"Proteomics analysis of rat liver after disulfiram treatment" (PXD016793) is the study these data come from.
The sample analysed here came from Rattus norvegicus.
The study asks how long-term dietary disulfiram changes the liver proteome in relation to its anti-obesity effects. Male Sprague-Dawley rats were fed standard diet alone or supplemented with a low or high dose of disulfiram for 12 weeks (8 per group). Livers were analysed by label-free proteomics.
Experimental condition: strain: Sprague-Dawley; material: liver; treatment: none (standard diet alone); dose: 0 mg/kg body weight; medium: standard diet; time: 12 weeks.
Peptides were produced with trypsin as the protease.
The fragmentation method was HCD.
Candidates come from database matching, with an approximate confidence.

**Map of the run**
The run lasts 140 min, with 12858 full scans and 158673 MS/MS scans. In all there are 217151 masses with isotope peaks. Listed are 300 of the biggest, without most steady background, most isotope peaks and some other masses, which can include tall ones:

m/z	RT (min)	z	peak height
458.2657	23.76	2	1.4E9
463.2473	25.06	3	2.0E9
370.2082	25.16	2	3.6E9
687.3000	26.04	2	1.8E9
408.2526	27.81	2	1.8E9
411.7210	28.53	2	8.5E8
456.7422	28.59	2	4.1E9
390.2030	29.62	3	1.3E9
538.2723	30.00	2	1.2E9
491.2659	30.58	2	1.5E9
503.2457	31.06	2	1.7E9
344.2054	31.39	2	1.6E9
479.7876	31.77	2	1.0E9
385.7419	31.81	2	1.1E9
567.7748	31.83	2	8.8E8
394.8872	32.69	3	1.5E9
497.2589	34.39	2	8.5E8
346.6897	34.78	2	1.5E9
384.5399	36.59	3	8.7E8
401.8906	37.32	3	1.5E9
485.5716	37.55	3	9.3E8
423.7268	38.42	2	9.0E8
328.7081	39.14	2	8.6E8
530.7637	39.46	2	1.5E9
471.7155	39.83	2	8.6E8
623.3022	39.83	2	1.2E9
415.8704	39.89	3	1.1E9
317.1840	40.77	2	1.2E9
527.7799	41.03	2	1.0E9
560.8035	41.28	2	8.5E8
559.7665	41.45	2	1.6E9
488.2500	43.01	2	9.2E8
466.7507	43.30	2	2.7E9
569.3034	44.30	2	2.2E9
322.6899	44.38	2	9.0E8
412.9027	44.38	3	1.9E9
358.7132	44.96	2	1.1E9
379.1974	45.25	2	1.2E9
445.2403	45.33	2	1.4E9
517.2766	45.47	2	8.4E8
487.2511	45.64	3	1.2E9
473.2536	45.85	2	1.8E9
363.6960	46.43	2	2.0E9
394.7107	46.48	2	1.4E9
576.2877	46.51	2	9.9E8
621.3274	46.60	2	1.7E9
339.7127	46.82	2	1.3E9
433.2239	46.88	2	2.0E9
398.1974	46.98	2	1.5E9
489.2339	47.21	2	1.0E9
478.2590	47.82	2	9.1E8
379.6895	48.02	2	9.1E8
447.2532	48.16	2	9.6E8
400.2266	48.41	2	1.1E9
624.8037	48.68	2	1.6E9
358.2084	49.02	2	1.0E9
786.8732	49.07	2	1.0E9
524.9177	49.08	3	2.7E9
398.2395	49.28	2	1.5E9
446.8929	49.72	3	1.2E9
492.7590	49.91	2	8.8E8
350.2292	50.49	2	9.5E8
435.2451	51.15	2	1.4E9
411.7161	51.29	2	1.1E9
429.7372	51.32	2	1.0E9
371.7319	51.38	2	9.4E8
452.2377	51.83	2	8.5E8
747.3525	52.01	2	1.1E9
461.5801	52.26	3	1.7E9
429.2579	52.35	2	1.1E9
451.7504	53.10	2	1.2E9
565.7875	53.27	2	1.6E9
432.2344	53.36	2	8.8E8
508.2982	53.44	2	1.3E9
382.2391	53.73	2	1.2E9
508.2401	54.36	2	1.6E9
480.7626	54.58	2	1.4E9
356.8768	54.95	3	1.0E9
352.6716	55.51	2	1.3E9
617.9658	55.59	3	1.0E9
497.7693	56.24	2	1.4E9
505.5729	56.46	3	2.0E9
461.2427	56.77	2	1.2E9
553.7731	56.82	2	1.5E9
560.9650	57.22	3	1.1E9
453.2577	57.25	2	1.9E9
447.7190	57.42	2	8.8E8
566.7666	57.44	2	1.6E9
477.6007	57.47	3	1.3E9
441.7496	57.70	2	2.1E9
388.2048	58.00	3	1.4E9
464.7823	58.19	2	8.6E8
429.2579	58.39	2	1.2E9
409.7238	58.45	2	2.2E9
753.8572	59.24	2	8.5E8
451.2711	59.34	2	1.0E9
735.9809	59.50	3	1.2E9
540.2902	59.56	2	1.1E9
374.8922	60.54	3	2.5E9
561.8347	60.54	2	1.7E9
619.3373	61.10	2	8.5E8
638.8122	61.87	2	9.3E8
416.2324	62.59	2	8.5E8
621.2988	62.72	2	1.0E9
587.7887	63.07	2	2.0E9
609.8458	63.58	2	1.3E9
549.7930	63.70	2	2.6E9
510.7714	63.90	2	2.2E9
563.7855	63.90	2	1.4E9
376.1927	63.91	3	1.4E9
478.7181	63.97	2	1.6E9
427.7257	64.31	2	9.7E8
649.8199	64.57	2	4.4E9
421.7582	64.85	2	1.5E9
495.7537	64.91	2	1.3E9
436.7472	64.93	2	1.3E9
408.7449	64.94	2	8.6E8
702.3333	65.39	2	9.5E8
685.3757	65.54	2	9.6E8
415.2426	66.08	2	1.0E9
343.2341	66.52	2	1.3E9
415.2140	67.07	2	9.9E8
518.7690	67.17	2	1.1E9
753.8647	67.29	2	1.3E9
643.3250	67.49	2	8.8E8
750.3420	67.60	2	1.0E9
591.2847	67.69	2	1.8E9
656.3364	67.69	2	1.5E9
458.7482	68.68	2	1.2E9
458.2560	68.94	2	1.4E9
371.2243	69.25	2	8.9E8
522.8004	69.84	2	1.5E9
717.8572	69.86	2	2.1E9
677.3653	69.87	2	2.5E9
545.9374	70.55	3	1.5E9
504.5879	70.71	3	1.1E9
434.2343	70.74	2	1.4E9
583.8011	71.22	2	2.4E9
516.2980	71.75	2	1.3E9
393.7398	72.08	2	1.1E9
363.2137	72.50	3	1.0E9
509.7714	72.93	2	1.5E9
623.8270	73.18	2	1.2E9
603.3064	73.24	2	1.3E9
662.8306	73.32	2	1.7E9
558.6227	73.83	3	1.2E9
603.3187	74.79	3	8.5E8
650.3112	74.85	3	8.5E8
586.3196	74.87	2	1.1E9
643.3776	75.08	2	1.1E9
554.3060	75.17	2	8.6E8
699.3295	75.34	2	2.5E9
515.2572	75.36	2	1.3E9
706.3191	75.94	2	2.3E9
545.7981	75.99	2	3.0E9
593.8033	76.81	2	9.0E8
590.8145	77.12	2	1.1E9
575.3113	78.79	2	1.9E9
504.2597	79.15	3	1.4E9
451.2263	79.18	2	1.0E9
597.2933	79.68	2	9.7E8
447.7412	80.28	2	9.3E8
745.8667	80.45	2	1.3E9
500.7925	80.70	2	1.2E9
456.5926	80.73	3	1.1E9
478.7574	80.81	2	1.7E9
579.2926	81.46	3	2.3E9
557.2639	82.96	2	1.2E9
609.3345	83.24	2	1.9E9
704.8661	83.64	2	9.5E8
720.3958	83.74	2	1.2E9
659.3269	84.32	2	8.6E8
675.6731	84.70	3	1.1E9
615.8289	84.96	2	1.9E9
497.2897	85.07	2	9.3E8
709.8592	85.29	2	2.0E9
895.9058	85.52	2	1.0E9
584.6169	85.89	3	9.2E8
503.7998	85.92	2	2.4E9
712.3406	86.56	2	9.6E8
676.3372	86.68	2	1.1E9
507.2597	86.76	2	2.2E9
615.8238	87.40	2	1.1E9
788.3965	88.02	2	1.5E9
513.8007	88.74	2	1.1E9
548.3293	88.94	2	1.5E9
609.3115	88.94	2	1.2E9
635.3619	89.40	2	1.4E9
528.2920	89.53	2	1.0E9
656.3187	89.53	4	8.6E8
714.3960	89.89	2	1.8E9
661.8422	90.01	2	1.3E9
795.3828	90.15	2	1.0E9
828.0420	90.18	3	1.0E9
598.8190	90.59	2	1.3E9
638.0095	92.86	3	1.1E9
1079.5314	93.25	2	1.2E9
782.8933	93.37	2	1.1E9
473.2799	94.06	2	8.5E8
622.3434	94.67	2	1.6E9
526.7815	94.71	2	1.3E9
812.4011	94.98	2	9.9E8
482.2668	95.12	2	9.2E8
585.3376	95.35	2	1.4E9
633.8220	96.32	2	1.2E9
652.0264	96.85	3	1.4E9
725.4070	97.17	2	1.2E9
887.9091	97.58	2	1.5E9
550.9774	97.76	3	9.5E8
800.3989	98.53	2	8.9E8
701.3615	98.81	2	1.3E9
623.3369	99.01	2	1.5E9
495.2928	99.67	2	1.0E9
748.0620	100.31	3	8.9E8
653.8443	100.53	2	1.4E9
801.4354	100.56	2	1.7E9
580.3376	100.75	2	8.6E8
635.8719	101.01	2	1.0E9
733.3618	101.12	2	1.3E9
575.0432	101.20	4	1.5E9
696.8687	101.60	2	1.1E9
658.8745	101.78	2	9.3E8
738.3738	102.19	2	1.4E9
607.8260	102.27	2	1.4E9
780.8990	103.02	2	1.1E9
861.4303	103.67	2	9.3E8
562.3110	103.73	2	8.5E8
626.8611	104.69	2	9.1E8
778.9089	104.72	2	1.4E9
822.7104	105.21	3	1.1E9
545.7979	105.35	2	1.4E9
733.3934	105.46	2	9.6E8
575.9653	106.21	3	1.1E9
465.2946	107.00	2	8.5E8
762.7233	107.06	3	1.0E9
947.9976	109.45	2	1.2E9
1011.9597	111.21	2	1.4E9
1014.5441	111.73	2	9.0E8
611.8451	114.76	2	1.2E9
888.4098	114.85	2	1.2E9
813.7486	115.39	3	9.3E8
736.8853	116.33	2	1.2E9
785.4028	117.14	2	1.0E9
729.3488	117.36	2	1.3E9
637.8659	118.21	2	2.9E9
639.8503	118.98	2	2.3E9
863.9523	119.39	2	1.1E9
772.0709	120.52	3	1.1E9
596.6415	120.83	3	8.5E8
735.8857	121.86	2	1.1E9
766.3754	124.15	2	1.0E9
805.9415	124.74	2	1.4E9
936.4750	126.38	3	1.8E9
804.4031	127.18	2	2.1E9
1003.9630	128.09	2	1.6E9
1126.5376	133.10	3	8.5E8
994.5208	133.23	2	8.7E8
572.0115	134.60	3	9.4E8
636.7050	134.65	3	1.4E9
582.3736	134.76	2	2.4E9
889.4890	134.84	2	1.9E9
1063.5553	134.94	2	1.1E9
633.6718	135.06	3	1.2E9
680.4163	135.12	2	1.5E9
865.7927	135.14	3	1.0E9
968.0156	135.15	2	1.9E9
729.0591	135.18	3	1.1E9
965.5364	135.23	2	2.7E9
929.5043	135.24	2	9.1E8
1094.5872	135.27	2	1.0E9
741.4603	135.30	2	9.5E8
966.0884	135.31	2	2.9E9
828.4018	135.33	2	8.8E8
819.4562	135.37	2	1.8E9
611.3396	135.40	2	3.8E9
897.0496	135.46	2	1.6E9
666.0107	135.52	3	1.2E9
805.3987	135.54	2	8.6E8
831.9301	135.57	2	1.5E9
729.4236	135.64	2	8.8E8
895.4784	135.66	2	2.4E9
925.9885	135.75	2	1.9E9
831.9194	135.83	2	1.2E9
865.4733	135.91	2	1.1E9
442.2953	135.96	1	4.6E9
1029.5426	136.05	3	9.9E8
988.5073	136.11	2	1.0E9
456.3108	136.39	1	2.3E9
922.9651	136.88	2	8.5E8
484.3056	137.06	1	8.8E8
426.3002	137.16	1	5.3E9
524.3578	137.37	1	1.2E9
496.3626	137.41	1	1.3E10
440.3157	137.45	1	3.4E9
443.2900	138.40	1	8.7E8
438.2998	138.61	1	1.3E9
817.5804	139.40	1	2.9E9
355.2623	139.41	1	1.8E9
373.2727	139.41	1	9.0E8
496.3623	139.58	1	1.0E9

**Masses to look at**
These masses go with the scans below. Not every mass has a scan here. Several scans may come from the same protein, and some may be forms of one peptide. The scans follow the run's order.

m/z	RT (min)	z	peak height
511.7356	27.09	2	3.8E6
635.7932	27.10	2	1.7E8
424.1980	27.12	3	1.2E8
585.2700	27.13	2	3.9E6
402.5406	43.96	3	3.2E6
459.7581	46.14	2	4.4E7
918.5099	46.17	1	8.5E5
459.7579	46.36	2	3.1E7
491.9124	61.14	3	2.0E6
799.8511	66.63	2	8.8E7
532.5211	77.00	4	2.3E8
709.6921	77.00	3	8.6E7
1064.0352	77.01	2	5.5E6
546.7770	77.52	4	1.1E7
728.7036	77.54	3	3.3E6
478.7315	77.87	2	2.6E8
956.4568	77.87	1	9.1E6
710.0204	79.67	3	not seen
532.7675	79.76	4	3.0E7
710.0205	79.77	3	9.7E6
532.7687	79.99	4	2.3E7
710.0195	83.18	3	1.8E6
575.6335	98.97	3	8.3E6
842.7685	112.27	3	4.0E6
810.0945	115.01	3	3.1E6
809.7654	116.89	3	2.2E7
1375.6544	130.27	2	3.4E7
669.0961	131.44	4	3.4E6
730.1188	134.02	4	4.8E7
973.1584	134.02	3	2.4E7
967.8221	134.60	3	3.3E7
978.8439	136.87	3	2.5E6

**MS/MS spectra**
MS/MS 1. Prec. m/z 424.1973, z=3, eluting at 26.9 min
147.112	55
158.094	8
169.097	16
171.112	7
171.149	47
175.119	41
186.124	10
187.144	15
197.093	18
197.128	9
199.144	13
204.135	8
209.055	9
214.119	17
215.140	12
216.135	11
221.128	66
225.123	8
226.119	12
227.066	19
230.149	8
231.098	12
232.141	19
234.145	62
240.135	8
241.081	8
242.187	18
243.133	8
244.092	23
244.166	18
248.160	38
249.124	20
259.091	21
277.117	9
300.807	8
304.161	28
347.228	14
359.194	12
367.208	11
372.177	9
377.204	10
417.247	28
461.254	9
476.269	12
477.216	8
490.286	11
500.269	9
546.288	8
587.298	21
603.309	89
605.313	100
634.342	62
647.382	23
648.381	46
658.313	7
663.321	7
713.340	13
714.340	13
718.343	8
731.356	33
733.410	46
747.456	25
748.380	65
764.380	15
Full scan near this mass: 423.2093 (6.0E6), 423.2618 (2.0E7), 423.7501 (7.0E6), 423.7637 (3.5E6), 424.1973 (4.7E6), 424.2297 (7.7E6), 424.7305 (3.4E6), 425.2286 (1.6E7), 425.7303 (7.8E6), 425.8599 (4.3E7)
Interpreted peaks: y1+ (147.112); y2-H2O+ (216.135); a2+ (221.128); y2+ (234.145); b2+ (249.124); y7+ (764.380)
Best candidate: TFEETADKDSK - 0.99

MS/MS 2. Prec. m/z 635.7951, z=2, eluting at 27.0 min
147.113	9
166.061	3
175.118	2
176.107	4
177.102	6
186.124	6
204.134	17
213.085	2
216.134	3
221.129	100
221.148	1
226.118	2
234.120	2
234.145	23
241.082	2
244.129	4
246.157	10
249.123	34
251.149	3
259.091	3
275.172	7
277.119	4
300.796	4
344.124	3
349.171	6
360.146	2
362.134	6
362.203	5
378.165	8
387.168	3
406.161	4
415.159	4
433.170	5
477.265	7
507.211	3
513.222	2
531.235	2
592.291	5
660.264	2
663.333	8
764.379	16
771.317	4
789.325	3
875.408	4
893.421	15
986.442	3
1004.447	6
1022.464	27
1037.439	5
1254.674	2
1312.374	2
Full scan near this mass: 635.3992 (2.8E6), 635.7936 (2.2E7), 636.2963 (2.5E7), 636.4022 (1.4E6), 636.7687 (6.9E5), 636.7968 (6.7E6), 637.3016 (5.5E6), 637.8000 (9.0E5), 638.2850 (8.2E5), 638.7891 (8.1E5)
The same neutral mass as scan 1, at another charge and at about the same time. The peaks in common include scan 1's b2+, y1+, y2+ and y7+.
Interpreted peaks: y1+ (147.113); y2-H2O+ (216.134); a2+ (221.129); y2+ (234.145); int. EE-H2O (241.082); int. DK (244.129); b2+ (249.123); int. EE (259.091); int. FE (277.119); y3+ (349.171); b3+ (378.165); int. FEE (406.161); y4+ (477.265); b4+ (507.211); y5+ (592.291); y6+ (663.333); y7+ (764.379); y8-H2O+ (875.408); y8+ (893.421); y9-H2O+ (1004.447); y9+ (1022.464); b9+ (1037.439)
Best candidate: TFEETADKDSK - 0.99

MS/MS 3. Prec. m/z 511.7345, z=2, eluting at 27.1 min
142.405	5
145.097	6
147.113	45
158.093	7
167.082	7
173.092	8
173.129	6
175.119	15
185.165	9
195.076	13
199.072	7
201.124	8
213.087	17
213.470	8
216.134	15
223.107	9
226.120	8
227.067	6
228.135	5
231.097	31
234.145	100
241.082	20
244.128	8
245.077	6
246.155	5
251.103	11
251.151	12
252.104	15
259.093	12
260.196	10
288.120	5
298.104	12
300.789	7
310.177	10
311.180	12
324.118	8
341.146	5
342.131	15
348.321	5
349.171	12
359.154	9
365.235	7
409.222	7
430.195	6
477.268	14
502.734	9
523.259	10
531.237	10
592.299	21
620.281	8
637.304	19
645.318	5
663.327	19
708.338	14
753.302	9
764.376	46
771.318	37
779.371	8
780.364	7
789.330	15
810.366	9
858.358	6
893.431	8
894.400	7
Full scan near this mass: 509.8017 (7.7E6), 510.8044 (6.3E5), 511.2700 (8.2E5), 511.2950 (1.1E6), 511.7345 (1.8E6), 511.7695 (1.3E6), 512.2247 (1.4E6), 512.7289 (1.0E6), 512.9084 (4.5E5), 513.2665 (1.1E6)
Against scan 1, the neutral mass is about 248.12 Da lighter. The two peak together, so the shorter may have broken off the longer in the ion source. Recurring here: scan 1's y1+, y2+ and y7+.
Interpreted peaks: int. TA-CO (145.097); y1+ (147.113); int. TA (173.092); y2-H2O+ (216.134); a2+ (231.097); y2+ (234.145); b2-H2O+ (241.082); int. DK (244.128); b2+ (259.093); int. TAD (288.120); b3-H2O+ (342.131); y3+ (349.171); int. DKD (359.154); int. ADKD (430.195); y4+ (477.268); p-H2O++ (502.734); y5+ (592.299); y6-H2O+ (645.318); y6+ (663.327); y7+ (764.376); b7-H2O+ (771.318); b7+ (789.330); b8-H2O+ (858.358); y8+ (893.431)
Best candidate: EETADKDSK - 0.99

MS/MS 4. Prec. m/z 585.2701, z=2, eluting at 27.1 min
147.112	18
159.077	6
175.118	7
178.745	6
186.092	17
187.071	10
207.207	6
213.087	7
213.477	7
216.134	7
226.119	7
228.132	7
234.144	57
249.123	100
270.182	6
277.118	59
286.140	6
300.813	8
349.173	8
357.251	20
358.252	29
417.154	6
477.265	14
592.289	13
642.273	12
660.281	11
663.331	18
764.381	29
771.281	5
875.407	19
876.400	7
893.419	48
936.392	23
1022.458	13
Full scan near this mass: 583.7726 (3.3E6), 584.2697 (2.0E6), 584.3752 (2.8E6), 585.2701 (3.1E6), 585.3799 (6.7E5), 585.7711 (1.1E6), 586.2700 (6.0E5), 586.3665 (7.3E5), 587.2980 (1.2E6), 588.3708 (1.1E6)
Against scan 1, the neutral mass is about 101.04 Da lighter. The two peak together, so the shorter may have broken off the longer in the ion source. Recurring here: scan 1's y1+, y2+ and y7+.
Interpreted peaks: y1+ (147.112); int. AD-CO (159.077); int. AD (187.071); y2-H2O+ (216.134); y2+ (234.144); a2+ (249.123); b2+ (277.118); y3+ (349.173); y4+ (477.265); y5+ (592.289); y6+ (663.331); y7+ (764.381); y8-H2O+ (875.407); y8-NH3+ (876.400); y8+ (893.419); b8+ (936.392); y9+ (1022.458)
Best candidate: FEETADKDSK - 0.99

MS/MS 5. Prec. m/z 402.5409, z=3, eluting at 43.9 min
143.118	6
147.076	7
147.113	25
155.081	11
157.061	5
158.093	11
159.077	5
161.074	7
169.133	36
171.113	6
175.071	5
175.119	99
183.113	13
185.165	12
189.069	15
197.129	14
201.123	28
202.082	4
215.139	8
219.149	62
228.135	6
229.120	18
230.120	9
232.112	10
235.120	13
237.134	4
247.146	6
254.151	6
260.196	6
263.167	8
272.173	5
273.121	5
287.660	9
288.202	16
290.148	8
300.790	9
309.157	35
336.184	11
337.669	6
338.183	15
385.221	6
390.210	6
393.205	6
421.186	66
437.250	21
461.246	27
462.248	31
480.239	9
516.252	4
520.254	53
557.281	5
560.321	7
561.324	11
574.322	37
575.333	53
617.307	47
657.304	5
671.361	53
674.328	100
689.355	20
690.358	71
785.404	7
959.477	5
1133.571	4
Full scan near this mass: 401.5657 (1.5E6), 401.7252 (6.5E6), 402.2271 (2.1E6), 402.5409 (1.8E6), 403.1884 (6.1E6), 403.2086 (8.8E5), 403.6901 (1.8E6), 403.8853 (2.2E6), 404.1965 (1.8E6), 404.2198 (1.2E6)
Interpreted peaks: y1-NH3+ (158.093); y1+ (175.119); a2+ (219.149); b2+ (247.146); y4++ (287.660); y5++ (336.184); y2+ (338.183); y6++ (393.205); y3+ (437.250); y8++ (480.239); b9++ (516.252); y4-NH3+ (557.281); y5+ (671.361); y6+ (785.404); y8+ (959.477)
Best candidate: FVSSNPHVYR - 0.99

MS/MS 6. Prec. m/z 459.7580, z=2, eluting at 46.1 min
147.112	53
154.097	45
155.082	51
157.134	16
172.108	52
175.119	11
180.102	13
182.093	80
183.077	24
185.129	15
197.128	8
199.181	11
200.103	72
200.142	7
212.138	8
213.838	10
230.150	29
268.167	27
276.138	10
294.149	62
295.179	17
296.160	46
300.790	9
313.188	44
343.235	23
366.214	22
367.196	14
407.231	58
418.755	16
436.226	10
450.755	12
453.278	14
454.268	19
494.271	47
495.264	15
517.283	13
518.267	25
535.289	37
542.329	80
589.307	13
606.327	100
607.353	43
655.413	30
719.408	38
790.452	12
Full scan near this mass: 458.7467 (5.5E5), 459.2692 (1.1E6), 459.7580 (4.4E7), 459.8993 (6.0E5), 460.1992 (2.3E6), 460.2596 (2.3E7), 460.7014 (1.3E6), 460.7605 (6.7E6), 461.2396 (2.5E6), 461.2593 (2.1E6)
Interpreted peaks: y1+ (147.112); int. AI-CO (157.134); a2+ (172.108); b2-H2O+ (182.093); b2-NH3+ (183.077); int. AI (185.129); b2+ (200.103); y2-CH4SO+ (230.150); y2-H2O+ (276.138); y2+ (294.149); b3-H2O+ (295.179); b3-NH3+ (296.160); b3+ (313.188); y3-CH4SO+ (343.235); b4-H2O+ (366.214); b4-NH3+ (367.196); y3+ (407.231); p-H2O++ (450.755); b5-H2O+ (494.271); b5-NH3+ (495.264); y4-H2O+ (517.283); y4-NH3+ (518.267); y4+ (535.289); y5-CH4SO+ (542.329); y5-NH3+ (589.307); y5+ (606.327); b6-H2O+ (607.353); y6-CH4SO+ (655.413); y6+ (719.408); y7+ (790.452)
Best candidate: QAIAQLM(ox)K - 0.99

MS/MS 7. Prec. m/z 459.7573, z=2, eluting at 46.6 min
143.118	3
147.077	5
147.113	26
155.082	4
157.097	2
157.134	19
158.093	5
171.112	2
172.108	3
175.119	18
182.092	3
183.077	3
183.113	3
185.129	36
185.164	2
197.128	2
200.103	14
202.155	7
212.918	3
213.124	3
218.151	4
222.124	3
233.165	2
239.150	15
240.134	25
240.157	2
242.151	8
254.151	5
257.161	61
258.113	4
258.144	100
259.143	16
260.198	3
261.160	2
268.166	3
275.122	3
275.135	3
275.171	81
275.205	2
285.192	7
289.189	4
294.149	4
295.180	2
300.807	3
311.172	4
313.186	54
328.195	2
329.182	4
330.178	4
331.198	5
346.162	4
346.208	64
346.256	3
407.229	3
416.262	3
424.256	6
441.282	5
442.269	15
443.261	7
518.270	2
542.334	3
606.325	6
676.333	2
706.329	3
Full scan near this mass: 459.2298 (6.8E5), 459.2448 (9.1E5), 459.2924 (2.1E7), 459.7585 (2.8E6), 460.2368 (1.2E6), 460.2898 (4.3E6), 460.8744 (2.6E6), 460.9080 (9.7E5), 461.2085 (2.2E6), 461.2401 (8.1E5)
The same precursor as scan 6. The peaks in common include that scan's b2+, b3+, y1+, y2+, y3+ and y5+.
Interpreted peaks: y1+ (147.113); a2+ (172.108); b2-H2O+ (182.092); b2-NH3+ (183.077); b2+ (200.103); a3+ (285.192); y2+ (294.149); b3-H2O+ (295.180); b3+ (313.186); y3+ (407.229); y4-NH3+ (518.270); y5+ (606.325)
Best candidate: QAIAQLM(ox)K - 0.95

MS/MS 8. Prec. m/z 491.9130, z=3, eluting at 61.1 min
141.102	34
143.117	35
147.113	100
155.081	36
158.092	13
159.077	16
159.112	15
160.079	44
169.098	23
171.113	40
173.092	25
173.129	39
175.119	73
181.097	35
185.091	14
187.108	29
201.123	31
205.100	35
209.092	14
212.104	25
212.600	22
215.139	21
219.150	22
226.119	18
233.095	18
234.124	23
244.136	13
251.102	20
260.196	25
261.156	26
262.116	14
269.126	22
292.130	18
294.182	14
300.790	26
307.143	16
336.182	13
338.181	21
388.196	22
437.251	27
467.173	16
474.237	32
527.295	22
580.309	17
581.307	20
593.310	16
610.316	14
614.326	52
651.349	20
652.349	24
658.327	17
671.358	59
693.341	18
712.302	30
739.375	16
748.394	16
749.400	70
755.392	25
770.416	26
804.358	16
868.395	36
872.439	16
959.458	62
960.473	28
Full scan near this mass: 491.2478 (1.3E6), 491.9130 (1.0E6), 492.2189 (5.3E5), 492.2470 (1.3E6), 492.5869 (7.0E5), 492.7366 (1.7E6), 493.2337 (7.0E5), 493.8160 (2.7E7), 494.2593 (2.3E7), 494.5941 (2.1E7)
Relative to scan 5, the neutral mass is about 268.12 Da heavier. Recurring here: scan 5's y1+, y2+, y3+, y5+, y5++ and y8+.
Interpreted peaks: b2+ (155.081); y1-NH3+ (158.092); y1+ (175.119); b3+ (269.126); y5++ (336.182); y2+ (338.181); y3+ (437.251); y5+ (671.358); y7+ (872.439); y8+ (959.458)
Best candidate: GPNFVSSNPHVYR - 0.99

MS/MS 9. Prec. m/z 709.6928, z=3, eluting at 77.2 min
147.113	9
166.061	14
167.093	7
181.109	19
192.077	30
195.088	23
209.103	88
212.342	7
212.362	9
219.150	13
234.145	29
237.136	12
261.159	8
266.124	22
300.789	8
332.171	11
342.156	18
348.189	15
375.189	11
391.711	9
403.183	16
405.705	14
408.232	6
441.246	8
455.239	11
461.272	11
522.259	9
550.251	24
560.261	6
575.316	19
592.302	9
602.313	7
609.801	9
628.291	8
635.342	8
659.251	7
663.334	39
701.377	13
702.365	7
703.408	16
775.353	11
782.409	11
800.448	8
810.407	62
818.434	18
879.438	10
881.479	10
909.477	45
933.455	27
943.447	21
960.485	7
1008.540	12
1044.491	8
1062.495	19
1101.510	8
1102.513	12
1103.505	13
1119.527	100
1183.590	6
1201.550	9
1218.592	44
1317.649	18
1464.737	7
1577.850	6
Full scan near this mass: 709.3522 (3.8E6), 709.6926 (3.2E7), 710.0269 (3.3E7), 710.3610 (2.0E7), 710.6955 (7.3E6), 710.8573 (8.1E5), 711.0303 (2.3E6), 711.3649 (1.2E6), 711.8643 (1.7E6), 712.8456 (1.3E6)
Interpreted peaks: y1+ (147.113); int. HG-CO (167.093); a2+ (181.109); int. HG (195.088); b2+ (209.103); y2+ (234.145); int. FL (261.159); b3+ (266.124); b6++ (332.171); int. GHF (342.156); y3+ (348.189); a4+ (375.189); b4+ (403.183); b7++ (405.705); b8++ (455.239); y4+ (461.272); a5+ (522.259); b5+ (550.251); y10++ (560.261); y5+ (575.316); y11++ (609.801); a6+ (635.342); b6+ (663.334); y6+ (703.408); a7+ (782.409); b7+ (810.407); y7+ (818.434); a8+ (881.479); b8+ (909.477); y8+ (933.455); b9+ (1008.540); y9-H2O+ (1044.491); y9+ (1062.495); y10-H2O+ (1101.510); y10-NH3+ (1102.513); y10+ (1119.527); y11+ (1218.592); y12+ (1317.649); y13+ (1464.737)
Best candidate: AHGHFLFVVGEDDKNLNSK - 0.99

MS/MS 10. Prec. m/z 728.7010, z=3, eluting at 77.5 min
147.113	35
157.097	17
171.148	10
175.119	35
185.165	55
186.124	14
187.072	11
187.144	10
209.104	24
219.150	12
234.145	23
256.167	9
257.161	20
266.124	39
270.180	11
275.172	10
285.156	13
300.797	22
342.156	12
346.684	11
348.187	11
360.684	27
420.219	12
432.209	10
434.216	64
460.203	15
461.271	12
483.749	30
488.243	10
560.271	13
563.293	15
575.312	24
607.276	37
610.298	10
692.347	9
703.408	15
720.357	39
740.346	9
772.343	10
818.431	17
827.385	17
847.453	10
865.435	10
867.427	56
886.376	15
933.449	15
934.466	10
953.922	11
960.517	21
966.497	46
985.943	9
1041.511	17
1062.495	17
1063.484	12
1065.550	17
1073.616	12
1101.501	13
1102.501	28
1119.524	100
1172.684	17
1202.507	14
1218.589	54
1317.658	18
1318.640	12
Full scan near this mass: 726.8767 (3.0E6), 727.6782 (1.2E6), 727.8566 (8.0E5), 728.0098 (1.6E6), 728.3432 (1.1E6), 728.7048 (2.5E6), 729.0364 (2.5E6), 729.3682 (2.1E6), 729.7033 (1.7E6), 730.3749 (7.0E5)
Interpreted peaks: y1+ (147.113); int. VG (157.097); int. GE (187.072); y2+ (234.145); int. VVG (256.167); b2+ (266.124); int. GHF (342.156); y3+ (348.187); b6++ (360.684); a4+ (432.209); b7++ (434.216); b4+ (460.203); y4+ (461.271); b8++ (483.749); y10++ (560.271); y5+ (575.312); b5+ (607.276); y6+ (703.408); b6+ (720.357); y7+ (818.431); b7+ (867.427); y8+ (933.449); b8+ (966.497); y9+ (1062.495); b9+ (1065.550); y10-H2O+ (1101.501); y10-NH3+ (1102.501); y10+ (1119.524); y11+ (1218.589); y12+ (1317.658)
Best candidate: (cam)-AHGHFLFVVGEDDKNLNSK - 0.40 / AH(cam)GHFLFVVGEDDKNLNSK - 0.15 / AHGH(cam)FLFVVGEDDKNLNSK - 0.15
The site of the modification is ambiguous.

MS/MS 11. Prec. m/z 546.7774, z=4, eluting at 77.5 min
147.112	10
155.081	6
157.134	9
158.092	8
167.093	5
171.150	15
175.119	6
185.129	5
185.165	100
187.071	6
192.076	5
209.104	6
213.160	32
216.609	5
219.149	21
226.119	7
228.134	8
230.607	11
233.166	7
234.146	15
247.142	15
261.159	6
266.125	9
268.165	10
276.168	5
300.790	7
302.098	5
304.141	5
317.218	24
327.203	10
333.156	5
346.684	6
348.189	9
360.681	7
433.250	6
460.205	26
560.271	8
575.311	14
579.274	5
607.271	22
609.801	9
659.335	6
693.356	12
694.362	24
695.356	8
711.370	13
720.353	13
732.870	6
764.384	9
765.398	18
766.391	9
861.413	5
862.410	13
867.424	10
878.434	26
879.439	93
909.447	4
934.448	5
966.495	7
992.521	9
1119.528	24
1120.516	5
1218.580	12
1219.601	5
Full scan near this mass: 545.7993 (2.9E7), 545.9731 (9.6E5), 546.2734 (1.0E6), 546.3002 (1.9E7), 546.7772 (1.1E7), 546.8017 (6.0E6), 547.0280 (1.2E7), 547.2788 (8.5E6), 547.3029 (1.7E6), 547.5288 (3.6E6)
Against scan 9, this peptide measures about 57.02 Da heavier. Recurring here: that scan's y1+, y2+, y3+, y5+, y10+, y10++, y11+ and y11++. Moved by the same mass, divided by the ion's charge: scan 9's b4+ to 460.205, b5+ to 607.271, b6+ to 720.353, b6++ to 360.681, b7+ to 867.424.
Interpreted peaks: y1+ (147.112); b2+ (209.104); b4++ (230.607); y2+ (234.146); b3+ (266.125); int. GED (302.098); b5++ (304.141); y3+ (348.189); b6++ (360.681); b4+ (460.205); y10++ (560.271); y5+ (575.311); a5+ (579.274); b5+ (607.271); y11++ (609.801); y12++ (659.335); b6+ (720.353); y13++ (732.870); b15++ (862.410); b7+ (867.424); b8+ (966.495); y10+ (1119.528); y11+ (1218.580)
Best candidate: AHGH(cam)FLFVVGEDDKNLNSK - 0.75 / AH(cam)GHFLFVVGEDDKNLNSK - 0.10 / (cam)-AHGHFLFVVGEDDKNLNSK - 0.05
The site of the modification is ambiguous.

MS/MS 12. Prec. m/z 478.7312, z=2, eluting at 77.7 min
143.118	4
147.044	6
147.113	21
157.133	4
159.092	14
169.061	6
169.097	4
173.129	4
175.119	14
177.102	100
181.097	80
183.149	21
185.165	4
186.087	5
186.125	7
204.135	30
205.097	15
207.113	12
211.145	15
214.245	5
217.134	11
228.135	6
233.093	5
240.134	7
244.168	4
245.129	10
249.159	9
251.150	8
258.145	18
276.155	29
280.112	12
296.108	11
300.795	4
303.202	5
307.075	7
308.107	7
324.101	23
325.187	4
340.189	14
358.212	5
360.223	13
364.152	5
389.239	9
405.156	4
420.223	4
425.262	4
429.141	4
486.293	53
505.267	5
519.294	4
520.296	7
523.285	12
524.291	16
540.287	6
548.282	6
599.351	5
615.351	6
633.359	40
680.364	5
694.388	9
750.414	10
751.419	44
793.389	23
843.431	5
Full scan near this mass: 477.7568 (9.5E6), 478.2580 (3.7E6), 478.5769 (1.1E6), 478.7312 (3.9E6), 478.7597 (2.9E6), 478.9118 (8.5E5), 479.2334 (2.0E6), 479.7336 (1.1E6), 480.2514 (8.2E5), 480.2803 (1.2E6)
Interpreted peaks: y1+ (147.113); y2-H2O+ (258.145); y2+ (276.155); a2+ (296.108); b2+ (324.101); int. PIE (340.189); int. FPI (358.212); y3+ (389.239); int. C(cam)FP (405.156); y4+ (486.293); y5-H2O+ (615.351); y5+ (633.359); y6+ (793.389)
Best candidate: YC(cam)FPIEK - 0.99
Further peaks fit a co-eluting peptide: GFGGIYGVGK (2+), giving y2+ (204.135); b2+ (205.097); y3+ (303.202); y4+ (360.223); y5+ (523.285); y8+ (750.414)

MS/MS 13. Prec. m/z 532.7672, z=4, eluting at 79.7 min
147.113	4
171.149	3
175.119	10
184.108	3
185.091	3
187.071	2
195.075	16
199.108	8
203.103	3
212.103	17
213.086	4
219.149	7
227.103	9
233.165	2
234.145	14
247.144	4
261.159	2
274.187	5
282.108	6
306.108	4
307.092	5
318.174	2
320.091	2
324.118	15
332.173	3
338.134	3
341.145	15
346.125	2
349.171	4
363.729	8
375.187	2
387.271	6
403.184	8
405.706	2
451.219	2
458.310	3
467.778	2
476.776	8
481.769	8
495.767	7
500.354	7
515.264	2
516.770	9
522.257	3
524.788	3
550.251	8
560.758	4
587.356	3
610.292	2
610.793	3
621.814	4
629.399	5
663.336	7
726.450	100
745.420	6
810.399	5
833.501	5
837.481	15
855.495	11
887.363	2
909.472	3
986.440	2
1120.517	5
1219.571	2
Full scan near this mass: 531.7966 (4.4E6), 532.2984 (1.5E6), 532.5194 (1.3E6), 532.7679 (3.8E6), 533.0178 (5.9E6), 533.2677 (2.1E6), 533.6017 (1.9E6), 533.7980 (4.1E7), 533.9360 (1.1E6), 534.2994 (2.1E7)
Compared with scan 9, the neutral mass is about 0.98 Da heavier. Shared peaks include scan 9's b5+, b6+, b6++, b7+, b7++, b8+, y1+ and y2+. Moved by the same mass, divided by the ion's charge: scan 9's y3+ to 349.171, y10+ to 1120.517, y10++ to 560.758, y11+ to 1219.571, y11++ to 610.292.
Interpreted peaks: y1+ (147.113); y2+ (234.145); b6++ (332.173); y3+ (349.171); a4+ (375.187); b4+ (403.184); b7++ (405.706); b9-H2O++ (495.767); a5+ (522.257); b5+ (550.251); y10++ (560.758); y11++ (610.292); y11++ isotope (610.793); b6+ (663.336); b7+ (810.399); b8+ (909.472); y10+ (1120.517); y11+ (1219.571)
Best candidate: AHGHFLFVVGEDDKNLN(deam)SK - 0.95

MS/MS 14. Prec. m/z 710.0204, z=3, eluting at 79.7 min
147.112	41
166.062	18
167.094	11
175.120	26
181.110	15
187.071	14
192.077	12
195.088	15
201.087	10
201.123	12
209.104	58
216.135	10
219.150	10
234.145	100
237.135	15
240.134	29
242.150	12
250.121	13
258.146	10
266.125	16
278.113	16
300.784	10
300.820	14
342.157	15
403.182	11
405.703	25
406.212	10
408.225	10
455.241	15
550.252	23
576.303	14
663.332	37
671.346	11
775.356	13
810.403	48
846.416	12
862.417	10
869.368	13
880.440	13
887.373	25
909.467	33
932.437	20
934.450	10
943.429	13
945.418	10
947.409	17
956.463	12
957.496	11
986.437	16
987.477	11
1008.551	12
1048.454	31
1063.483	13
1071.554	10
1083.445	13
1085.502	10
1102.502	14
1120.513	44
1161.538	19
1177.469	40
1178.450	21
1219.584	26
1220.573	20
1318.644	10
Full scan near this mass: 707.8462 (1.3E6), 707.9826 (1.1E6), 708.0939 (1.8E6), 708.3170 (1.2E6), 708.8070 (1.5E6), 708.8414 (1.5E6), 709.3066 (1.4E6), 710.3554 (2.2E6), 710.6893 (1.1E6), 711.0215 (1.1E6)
The same neutral mass as scan 13, at another charge and at about the same time. Recurring here: that scan's b6+, b7+, b7++, b8+, y1+, y2+, y10+ and y11+.
Interpreted peaks: y1+ (147.112); int. HG-CO (167.094); a2+ (181.110); int. GE (187.071); int. HG (195.088); b2+ (209.104); y2-H2O+ (216.135); y2+ (234.145); b3+ (266.125); int. GHF (342.157); b4+ (403.182); b7++ (405.703); int. FLF (408.225); b8++ (455.241); b5+ (550.252); y5+ (576.303); b6+ (663.332); b7+ (810.403); b8+ (909.467); y8+ (934.450); b9+ (1008.551); y9+ (1063.483); y10-H2O+ (1102.502); y10+ (1120.513); y11+ (1219.584); y12+ (1318.644)
Best candidate: AHGHFLFVVGEDDKNLN(deam)SK - 0.85 / AHGHFLFVVGEDDKN(deam)LNSK - 0.15
The site of the modification is ambiguous.

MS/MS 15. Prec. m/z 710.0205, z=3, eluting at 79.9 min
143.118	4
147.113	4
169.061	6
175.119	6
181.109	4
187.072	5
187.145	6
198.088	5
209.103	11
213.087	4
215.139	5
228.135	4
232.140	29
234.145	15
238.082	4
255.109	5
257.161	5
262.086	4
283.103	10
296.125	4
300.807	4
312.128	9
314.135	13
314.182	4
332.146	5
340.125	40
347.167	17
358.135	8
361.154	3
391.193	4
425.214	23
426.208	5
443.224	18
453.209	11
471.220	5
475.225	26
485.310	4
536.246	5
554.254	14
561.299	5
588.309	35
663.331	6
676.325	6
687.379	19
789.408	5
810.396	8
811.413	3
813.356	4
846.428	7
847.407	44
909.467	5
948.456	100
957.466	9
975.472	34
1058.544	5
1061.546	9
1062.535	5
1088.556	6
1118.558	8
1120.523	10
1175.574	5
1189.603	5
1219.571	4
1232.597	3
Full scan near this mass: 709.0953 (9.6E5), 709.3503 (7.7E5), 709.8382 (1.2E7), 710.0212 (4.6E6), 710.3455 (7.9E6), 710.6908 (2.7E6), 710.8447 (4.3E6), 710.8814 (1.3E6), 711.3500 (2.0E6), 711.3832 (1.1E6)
Interpreted peaks: y1+ (147.113); a2+ (181.109); b2+ (209.103); y2+ (234.145); y3-NH3+ (332.146); b6+ (663.331); y6-NH3+ (687.379); b7+ (810.396); b8+ (909.467); y10+ (1120.523); y11+ (1219.571)
Best candidate: AHGHFLFVVGEDDKNLN(deam)SK - 0.50 / AHGHFLFVVGEDDKN(deam)LNSK - 0.20
The site of the modification is ambiguous.

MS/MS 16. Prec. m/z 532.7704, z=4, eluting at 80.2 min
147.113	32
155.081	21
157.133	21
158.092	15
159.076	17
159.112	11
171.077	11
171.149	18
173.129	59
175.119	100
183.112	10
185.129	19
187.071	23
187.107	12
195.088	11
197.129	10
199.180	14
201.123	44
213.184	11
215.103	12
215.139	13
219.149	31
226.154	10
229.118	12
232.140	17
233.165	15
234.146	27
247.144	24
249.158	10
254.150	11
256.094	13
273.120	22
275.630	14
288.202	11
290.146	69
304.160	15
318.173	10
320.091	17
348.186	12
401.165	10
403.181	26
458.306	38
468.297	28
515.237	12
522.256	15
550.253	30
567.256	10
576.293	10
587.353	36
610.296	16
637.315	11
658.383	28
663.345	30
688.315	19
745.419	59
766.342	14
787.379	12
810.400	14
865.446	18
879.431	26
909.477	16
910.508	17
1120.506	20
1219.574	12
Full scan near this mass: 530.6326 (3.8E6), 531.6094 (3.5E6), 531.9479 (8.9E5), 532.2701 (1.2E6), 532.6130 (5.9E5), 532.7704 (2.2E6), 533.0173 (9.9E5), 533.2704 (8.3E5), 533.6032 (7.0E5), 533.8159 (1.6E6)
Same precursor as scan 13. A modification may sit on another residue here, which would move the fragments between the two sites. Shared peaks include that scan's b6+, b7+, b8+, y1+, y2+, y10+, y11+ and y11++.
Interpreted peaks: y1+ (147.113); y2+ (234.146); b5++ (275.630); y3+ (348.186); b4+ (403.181); a5+ (522.256); b5+ (550.253); y5+ (576.293); y11++ (610.296); b6+ (663.345); b7+ (810.400); b8+ (909.477); y10+ (1120.506); y11+ (1219.574)
Best candidate: AHGHFLFVVGEDDKN(deam)LNSK - 0.75 / AHGHFLFVVGEDDKNLN(deam)SK - 0.10
The site of the modification is ambiguous.

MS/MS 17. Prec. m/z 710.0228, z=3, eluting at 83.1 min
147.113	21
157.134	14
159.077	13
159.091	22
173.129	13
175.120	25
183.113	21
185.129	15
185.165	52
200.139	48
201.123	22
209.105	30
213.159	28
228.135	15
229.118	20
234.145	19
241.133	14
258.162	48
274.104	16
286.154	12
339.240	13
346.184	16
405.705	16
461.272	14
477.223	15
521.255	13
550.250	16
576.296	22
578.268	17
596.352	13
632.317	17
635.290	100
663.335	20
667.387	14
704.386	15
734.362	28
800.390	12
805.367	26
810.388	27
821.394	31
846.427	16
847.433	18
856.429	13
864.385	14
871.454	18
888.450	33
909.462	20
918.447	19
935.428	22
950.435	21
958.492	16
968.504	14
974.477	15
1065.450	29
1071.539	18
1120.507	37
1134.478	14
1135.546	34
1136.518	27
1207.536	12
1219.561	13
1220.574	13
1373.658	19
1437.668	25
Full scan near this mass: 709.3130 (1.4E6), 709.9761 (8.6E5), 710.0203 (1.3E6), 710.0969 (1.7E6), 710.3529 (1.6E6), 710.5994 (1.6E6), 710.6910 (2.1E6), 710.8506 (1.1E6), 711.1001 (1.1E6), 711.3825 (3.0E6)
Same neutral mass as scan 13, at another charge, but 3 min later. A modification may sit on another residue here, which would move the fragments between the two sites. Recurring here: that scan's b5+, b6+, b7++, b8+, y1+, y2+, y10+ and y11+.
Interpreted peaks: y1+ (147.113); b2+ (209.105); y2+ (234.145); b7++ (405.705); y4+ (461.272); b5+ (550.250); y5+ (576.296); b6+ (663.335); y6+ (704.386); b8+ (909.462); y10+ (1120.507); y11+ (1219.561); y11+ isotope (1220.574)
Best candidate: AHGHFLFVVGEDDKN(deam)LNSK - 0.90 / AHGHFLFVVGEDDKNLN(deam)SK - 0.10
The site of the modification is ambiguous.

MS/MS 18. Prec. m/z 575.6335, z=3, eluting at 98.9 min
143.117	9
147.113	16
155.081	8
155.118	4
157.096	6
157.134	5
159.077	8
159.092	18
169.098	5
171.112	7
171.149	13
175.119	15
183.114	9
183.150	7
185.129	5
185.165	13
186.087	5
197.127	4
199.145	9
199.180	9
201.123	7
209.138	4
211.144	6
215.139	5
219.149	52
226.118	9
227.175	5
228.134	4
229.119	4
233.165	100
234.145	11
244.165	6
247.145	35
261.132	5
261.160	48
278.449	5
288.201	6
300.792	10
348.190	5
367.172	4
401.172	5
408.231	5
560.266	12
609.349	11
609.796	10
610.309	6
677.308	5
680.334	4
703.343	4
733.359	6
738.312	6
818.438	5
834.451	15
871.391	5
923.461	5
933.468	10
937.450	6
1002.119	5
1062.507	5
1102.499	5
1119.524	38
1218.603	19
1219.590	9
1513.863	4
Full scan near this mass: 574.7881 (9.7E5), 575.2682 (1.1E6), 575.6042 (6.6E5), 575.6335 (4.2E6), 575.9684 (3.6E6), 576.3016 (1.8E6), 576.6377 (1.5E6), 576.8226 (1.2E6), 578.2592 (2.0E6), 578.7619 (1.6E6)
Compared with scan 9, this peptide measures about 402.18 Da lighter. The peaks in common include that scan's y3+, y7+, y8+, y9+, y10+, y10++, y11+ and y11++. Shifted by that mass: scan 9's b6+ to 261.160 (b2+ here), b7+ to 408.231 (b3+ here).
Interpreted peaks: y1+ (147.113); int. VG (157.096); int. VV-CO (171.149); int. VV (199.145); int. FV-CO (219.149); int. NL (228.134); a2+ (233.165); y2+ (234.145); int. FV (247.145); b2+ (261.160); y3+ (348.190); b3+ (408.231); y10++ (560.266); y11++ (609.796); y7+ (818.438); y8+ (933.468); y9+ (1062.507); y10-NH3+ (1102.499); y10+ (1119.524); y11+ (1218.603)
Best candidate: FLFVVGEDDKNLNSK - 0.99

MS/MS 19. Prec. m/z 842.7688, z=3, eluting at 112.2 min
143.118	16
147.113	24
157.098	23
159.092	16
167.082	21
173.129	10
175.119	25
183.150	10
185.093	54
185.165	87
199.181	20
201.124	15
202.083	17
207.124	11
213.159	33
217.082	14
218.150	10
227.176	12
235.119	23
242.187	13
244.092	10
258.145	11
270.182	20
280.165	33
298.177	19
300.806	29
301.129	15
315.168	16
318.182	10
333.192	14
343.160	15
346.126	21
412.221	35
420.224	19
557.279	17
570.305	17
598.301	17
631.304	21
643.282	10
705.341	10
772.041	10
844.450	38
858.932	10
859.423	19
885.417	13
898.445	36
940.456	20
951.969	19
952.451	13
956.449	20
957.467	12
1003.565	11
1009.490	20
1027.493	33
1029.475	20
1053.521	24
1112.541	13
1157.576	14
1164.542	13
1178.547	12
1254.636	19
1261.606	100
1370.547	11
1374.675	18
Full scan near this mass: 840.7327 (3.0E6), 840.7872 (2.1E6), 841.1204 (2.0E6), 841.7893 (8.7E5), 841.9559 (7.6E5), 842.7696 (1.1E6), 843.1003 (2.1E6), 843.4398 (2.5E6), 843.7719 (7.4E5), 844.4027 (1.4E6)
Interpreted peaks: y1+ (147.113); immonium W (159.092); a2+ (185.165); b2+ (213.159); int. GGE (244.092); int. IPS-H2O (280.165); int. IPS (298.177); int. WGG (301.129); int. SIN (315.168); y2+ (333.192); int. GGEV (343.160); int. PSIN (412.221); y3+ (420.224); y4+ (557.279); int. PSINW (598.301); y11++ (631.304); y16++ (858.932); y7+ (885.417); y17++ (951.969); y8+ (956.449); y9-H2O+ (1009.490); y9+ (1027.493); b10+ (1053.521); y21++ (1157.576); y10+ (1164.542); y11+ (1261.606); y12+ (1374.675)
Best candidate: VIPSINWGGEVIPHAAAQEHSWK - 0.99

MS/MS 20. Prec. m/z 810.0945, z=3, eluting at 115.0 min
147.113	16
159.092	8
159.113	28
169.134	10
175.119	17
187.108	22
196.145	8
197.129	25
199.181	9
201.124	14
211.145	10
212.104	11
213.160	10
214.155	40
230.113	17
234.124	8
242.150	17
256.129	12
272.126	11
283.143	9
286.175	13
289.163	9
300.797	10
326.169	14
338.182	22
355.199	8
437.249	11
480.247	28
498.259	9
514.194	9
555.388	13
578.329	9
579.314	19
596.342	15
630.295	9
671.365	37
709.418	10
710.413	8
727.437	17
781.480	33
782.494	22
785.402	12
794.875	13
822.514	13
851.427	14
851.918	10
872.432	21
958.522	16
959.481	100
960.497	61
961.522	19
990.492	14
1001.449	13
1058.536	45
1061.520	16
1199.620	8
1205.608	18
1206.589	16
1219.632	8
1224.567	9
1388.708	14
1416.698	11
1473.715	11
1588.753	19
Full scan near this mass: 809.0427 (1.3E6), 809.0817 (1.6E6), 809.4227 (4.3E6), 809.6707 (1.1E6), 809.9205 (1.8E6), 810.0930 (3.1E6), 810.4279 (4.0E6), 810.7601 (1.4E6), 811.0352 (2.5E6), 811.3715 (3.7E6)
Compared with scan 8, the neutral mass is about 954.54 Da heavier. Recurring here: that scan's y1+, y2+, y3+, y5+ and y7+.
Interpreted peaks: int. VS-CO (159.113); y1+ (175.119); int. VS (187.108); int. TV (201.124); int. PN (212.104); int. VL (213.160); a2+ (214.155); b2+ (242.150); int. ITA (286.175); b3-NH3+ (326.169); y2+ (338.182); y3+ (437.249); y8++ (480.247); b5-NH3+ (498.259); b6-H2O+ (596.342); y5+ (671.365); b7-H2O+ (709.418); b7-NH3+ (710.413); b7+ (727.437); y6+ (785.402); y14++ (794.875); b8-H2O+ (822.514); y15++ (851.427); y7+ (872.432); y8+ (959.481); y9+ (1058.536); y10+ (1205.608); y12+ (1416.698); y13+ (1473.715); y14+ (1588.753)
Best candidate: QITATVLIN(deam)GPNFVSSNPHVYR - 0.98

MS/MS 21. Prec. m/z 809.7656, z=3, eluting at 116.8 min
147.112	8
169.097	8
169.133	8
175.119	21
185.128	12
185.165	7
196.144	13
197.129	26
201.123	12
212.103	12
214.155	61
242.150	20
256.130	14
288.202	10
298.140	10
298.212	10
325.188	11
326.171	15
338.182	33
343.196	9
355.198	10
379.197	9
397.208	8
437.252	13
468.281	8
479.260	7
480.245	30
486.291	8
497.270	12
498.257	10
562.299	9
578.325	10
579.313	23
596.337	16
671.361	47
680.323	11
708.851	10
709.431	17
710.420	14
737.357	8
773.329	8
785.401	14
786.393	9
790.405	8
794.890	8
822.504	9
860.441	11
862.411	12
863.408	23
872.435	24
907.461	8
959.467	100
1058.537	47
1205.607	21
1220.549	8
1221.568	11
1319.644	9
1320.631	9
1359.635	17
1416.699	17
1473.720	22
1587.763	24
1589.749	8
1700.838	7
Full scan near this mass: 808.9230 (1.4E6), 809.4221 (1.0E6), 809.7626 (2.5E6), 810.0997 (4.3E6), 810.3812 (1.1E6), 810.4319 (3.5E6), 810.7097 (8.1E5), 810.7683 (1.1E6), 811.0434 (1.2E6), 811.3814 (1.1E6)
Relative to scan 20, the neutral mass is about 0.99 Da lighter. Recurring here: that scan's y5+, y6+, y7+, y8+, y9+, y10+, y12+ and y13+. Shifted by that mass: scan 20's y14+ to 1587.763.
Interpreted peaks: y1+ (175.119); int. TV (201.123); int. PN (212.103); a2+ (214.155); b2+ (242.150); b3-H2O+ (325.188); b3-NH3+ (326.171); y2+ (338.182); b3+ (343.196); b4-NH3+ (397.208); y3+ (437.252); b5-H2O+ (497.270); b5-NH3+ (498.257); b6-H2O+ (596.337); y5+ (671.361); y12++ (708.851); b7-H2O+ (709.431); y13++ (737.357); y6+ (785.401); b8-H2O+ (822.504); y7+ (872.435); y16++ (907.461); y8+ (959.467); y9+ (1058.537); y10+ (1205.607); y11+ (1319.644); y12+ (1416.699); y13+ (1473.720); y14+ (1587.763); y15+ (1700.838)
Best candidate: QITATVLINGPNFVSSNPHVYR - 0.99

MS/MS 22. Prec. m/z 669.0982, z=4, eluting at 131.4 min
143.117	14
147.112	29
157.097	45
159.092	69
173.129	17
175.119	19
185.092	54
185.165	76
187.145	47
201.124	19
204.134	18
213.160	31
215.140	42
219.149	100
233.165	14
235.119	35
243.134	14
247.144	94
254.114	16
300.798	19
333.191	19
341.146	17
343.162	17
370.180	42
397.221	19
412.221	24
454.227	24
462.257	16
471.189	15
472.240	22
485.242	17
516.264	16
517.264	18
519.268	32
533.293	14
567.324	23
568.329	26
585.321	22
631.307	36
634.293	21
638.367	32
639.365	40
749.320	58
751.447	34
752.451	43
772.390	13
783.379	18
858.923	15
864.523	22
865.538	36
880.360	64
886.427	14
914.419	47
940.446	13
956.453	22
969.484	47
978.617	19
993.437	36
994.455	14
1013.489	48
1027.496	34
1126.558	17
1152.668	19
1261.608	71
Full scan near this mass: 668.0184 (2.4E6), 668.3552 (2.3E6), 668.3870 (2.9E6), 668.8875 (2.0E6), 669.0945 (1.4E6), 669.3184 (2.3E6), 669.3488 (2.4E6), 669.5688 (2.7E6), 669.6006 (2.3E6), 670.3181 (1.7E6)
Compared with scan 19, this peptide measures about 147.08 Da heavier. Recurring here: scan 19's y1+, y2+, y8+, y9+, y11+, y11++ and y16++.
Interpreted peaks: y1+ (147.112); immonium W (159.092); a2+ (219.149); b2+ (247.144); y2+ (333.191); int. GGEV (343.162); int. PSIN (412.221); y11++ (631.307); y16++ (858.923); y8+ (956.453); y9+ (1027.496); y11+ (1261.608)
Best candidate: FVIPSINWGGEVIPHAAAQEHSWK - 0.90

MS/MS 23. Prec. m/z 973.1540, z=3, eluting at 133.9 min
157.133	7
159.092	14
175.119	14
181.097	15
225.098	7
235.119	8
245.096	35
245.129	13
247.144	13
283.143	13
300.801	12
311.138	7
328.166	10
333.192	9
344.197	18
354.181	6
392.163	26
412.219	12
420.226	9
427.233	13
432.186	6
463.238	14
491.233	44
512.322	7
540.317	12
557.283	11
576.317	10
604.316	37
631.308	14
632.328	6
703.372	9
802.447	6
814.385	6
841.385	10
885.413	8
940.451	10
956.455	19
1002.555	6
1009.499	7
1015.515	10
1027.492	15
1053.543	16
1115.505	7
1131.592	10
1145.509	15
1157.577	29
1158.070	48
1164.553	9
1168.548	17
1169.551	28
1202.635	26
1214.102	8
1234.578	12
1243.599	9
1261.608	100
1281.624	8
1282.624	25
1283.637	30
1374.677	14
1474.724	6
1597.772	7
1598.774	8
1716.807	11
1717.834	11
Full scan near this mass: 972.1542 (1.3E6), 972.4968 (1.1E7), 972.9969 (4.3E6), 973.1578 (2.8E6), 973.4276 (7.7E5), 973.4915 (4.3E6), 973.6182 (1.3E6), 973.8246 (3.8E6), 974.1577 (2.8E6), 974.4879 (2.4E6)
Compared with scan 22, this peptide measures about 244.08 Da heavier. The peaks in common include that scan's y2+, y8+, y9+, y11+ and y11++. Moved by the same mass: scan 22's b2+ to 491.233 (b4+ here).
Interpreted peaks: immonium W (159.092); b2-CH4SO+ (181.097); int. HS (225.098); int. PH (235.119); b2+ (245.096); int. PF (245.129); int. FV (247.144); b3-CH4SO+ (328.166); y2+ (333.192); int. PFV (344.197); b3+ (392.163); int. PSIN (412.219); y3+ (420.226); b4-CH4SO+ (427.233); a4+ (463.238); b4+ (491.233); b5-CH4SO+ (540.317); y4+ (557.283); a5+ (576.317); b5+ (604.316); y11++ (631.308); y6+ (814.385); y7+ (885.413); y8+ (956.455); b9+ (1015.515); y9+ (1027.492); y21++ (1157.577); y21++ isotope (1158.070); y10+ (1164.553); y22++ (1214.102); y11-H2O+ (1243.599); y11+ (1261.608); y12+ (1374.677)
Best candidate: M(ox)PFVIPSINWGGEVIPHAAAQEHSWK - 0.99

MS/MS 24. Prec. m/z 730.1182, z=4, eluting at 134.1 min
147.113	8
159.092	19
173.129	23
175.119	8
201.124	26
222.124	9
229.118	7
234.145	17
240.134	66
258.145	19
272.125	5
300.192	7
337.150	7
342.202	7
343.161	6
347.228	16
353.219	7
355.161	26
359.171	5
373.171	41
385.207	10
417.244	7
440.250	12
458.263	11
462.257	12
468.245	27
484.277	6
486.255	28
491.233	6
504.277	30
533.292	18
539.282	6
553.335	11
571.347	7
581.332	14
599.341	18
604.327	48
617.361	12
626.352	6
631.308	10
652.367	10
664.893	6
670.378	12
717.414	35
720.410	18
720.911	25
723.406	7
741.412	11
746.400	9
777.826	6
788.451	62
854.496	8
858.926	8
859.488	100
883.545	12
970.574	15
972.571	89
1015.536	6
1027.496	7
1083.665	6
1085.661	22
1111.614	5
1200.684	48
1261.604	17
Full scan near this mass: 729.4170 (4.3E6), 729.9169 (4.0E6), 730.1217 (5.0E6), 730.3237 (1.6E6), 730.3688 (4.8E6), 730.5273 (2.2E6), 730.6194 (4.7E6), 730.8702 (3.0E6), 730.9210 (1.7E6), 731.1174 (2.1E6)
The same neutral mass as scan 23, at another charge and at about the same time. Recurring here: that scan's b4+, b9+, y9+, y11+ and y11++.
Interpreted peaks: y1+ (147.113); immonium W (159.092); b4+ (491.233); y11++ (631.308); y16++ (858.926); b9+ (1015.536); y9+ (1027.496); y11+ (1261.604)
Best candidate: M(ox)PFVIPSINWGGEVIPHAAAQEHSWK - 0.90

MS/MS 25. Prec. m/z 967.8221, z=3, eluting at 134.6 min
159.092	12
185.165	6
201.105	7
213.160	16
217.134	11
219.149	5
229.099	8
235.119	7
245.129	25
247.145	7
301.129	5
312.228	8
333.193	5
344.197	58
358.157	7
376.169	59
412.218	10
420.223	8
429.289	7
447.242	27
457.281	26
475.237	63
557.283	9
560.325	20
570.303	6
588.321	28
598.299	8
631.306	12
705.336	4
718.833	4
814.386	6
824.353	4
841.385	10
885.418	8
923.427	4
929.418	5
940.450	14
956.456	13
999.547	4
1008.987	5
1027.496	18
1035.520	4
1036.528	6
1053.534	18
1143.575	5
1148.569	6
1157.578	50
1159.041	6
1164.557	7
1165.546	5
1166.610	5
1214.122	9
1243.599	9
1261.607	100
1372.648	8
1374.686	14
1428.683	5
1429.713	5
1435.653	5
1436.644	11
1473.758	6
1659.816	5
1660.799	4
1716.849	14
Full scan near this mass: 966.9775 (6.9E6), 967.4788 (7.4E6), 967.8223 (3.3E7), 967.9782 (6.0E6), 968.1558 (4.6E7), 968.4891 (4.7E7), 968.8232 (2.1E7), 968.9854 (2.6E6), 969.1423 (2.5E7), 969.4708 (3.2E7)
Relative to scan 23, the neutral mass is about 16.00 Da lighter. Recurring here: scan 23's y8+, y9+, y10+, y11+, y11++, y12+, y21++ and y22++. Shifted by that mass: scan 23's b2+ to 229.099, b3+ to 376.169, b4+ to 475.237, b5+ to 588.321.
Interpreted peaks: immonium W (159.092); int. VI-CO (185.165); a2+ (201.105); int. VI (213.160); int. PF-CO (217.134); int. FV-CO (219.149); b2+ (229.099); int. PH (235.119); int. PF (245.129); int. FV (247.145); int. NW (301.129); y2+ (333.193); int. PFV (344.197); b3-H2O+ (358.157); b3+ (376.169); int. PSIN (412.218); y3+ (420.223); a4+ (447.242); int. PFVI (457.281); b4+ (475.237); y4+ (557.283); a5+ (560.325); b5-H2O+ (570.303); b5+ (588.321); int. PSINW (598.299); y11++ (631.306); y6+ (814.386); y7+ (885.418); y8+ (956.456); b9+ (999.547); y18++ (1008.987); y9+ (1027.496); b20-H2O++ (1035.520); y21-H2O++ (1148.569); y21++ (1157.578); y10+ (1164.557); y22++ (1214.122); y11-H2O+ (1243.599); y11+ (1261.607); y12+ (1374.686); b13+ (1428.683); y13+ (1473.758); y15+ (1659.816); y16+ (1716.849)
Best candidate: MPFVIPSINWGGEVIPHAAAQEHSWK - 0.99

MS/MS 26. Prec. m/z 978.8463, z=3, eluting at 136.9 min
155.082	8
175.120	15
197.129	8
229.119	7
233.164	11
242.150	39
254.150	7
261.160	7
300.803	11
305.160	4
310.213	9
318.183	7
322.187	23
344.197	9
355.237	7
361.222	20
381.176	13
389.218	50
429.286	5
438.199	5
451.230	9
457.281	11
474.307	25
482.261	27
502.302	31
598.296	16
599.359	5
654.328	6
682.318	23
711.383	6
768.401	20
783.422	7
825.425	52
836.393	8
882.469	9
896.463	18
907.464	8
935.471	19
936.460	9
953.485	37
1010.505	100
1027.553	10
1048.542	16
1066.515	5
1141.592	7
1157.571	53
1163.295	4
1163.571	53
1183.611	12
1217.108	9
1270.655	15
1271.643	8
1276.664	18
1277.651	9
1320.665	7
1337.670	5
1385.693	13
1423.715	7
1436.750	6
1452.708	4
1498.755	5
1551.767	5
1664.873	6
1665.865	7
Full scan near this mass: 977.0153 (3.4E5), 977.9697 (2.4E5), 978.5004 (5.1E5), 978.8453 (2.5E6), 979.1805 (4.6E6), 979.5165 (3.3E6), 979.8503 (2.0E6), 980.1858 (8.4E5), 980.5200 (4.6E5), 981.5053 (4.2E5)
Interpreted peaks: int. PG (155.082); y1+ (175.120); int. ID (229.119); int. LF-CO (233.164); b3+ (242.150); int. PGV (254.150); int. LF (261.160); y2-NH3+ (305.160); int. LFG (318.183); y2+ (322.187); a4+ (361.222); int. PPGE (381.176); b4+ (389.218); int. PPGEG (438.199); y3+ (451.230); a5+ (474.307); int. PGVID (482.261); b5+ (502.302); y4+ (598.296); b6+ (599.359); y5+ (711.383); y6+ (768.401); y7+ (825.425); b9+ (882.469); y8+ (896.463); y9-H2O+ (935.471); y9-NH3+ (936.460); y9+ (953.485); y10+ (1010.505); y11+ (1157.571); b12+ (1183.611); y24++ (1217.108); y12+ (1270.655); b14+ (1337.670); y13+ (1385.693); b15+ (1436.750); y14+ (1498.755); b17+ (1664.873); b17+ isotope (1665.865)
Best candidate: GALFLPPGEGPFPGVIDLFGGAGGLFEFR - 0.99

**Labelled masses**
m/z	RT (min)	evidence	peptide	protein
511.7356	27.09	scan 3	EETADKDSK	Baat
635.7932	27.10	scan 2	TFEETADKDSK	Baat
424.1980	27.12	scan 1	TFEETADKDSK	Baat
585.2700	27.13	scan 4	FEETADKDSK	Baat
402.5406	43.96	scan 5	FVSSNPHVYR	Baat
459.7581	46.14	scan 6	QAIAQLM(ox)K	Baat
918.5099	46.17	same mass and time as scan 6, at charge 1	QAIAQLM(ox)K	Baat
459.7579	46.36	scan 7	QAIAQLM(ox)K	Baat
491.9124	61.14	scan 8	GPNFVSSNPHVYR	Baat
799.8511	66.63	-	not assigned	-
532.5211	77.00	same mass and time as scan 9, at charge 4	AHGHFLFVVGEDDKNLNSK	Baat
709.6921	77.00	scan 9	AHGHFLFVVGEDDKNLNSK	Baat
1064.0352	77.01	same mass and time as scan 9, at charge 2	AHGHFLFVVGEDDKNLNSK	Baat
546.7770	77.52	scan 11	AHGH(cam)FLFVVGEDDKNLNSK (site uncertain)	Baat
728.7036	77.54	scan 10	(cam)-AHGHFLFVVGEDDKNLNSK (only a guess)	Baat, if the peptide is right
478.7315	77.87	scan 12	YC(cam)FPIEK	Baat
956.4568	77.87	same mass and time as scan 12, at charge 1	YC(cam)FPIEK	Baat
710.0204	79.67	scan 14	AHGHFLFVVGEDDKNLN(deam)SK (site uncertain)	Baat
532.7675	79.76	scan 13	AHGHFLFVVGEDDKNLN(deam)SK	Baat
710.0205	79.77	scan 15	AHGHFLFVVGEDDKNLN(deam)SK (only a guess)	Baat, if the peptide is right
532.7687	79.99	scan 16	AHGHFLFVVGEDDKN(deam)LNSK (site uncertain)	Baat
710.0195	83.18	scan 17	AHGHFLFVVGEDDKN(deam)LNSK (site uncertain)	Baat
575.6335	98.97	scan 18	FLFVVGEDDKNLNSK	Baat
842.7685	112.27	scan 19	VIPSINWGGEVIPHAAAQEHSWK	Baat
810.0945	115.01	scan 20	QITATVLIN(deam)GPNFVSSNPHVYR	Baat
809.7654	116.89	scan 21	QITATVLINGPNFVSSNPHVYR	Baat
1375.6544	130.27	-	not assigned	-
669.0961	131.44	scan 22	FVIPSINWGGEVIPHAAAQEHSWK	Baat
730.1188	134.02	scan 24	M(ox)PFVIPSINWGGEVIPHAAAQEHSWK	Baat
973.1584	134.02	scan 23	M(ox)PFVIPSINWGGEVIPHAAAQEHSWK	Baat
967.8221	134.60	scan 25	MPFVIPSINWGGEVIPHAAAQEHSWK	Baat
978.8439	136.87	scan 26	GALFLPPGEGPFPGVIDLFGGAGGLFEFR	Baat

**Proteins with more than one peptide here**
- Scans 1, 2, 3, 4, 5, 6, 7, 8, 9, 11, 12, 13, 14, 16, 17, 18, 19, 20, 21, 22, 23, 24, 25 and 26: 14 peptides of Bile acid-CoA:amino acid N-acyltransferase (Baat, Q63276). These scans cover residues 149-177, 250-271, 298-334, 339-346 and 377-402 of its 420 residues. Scans 10 and 15 may belong here too.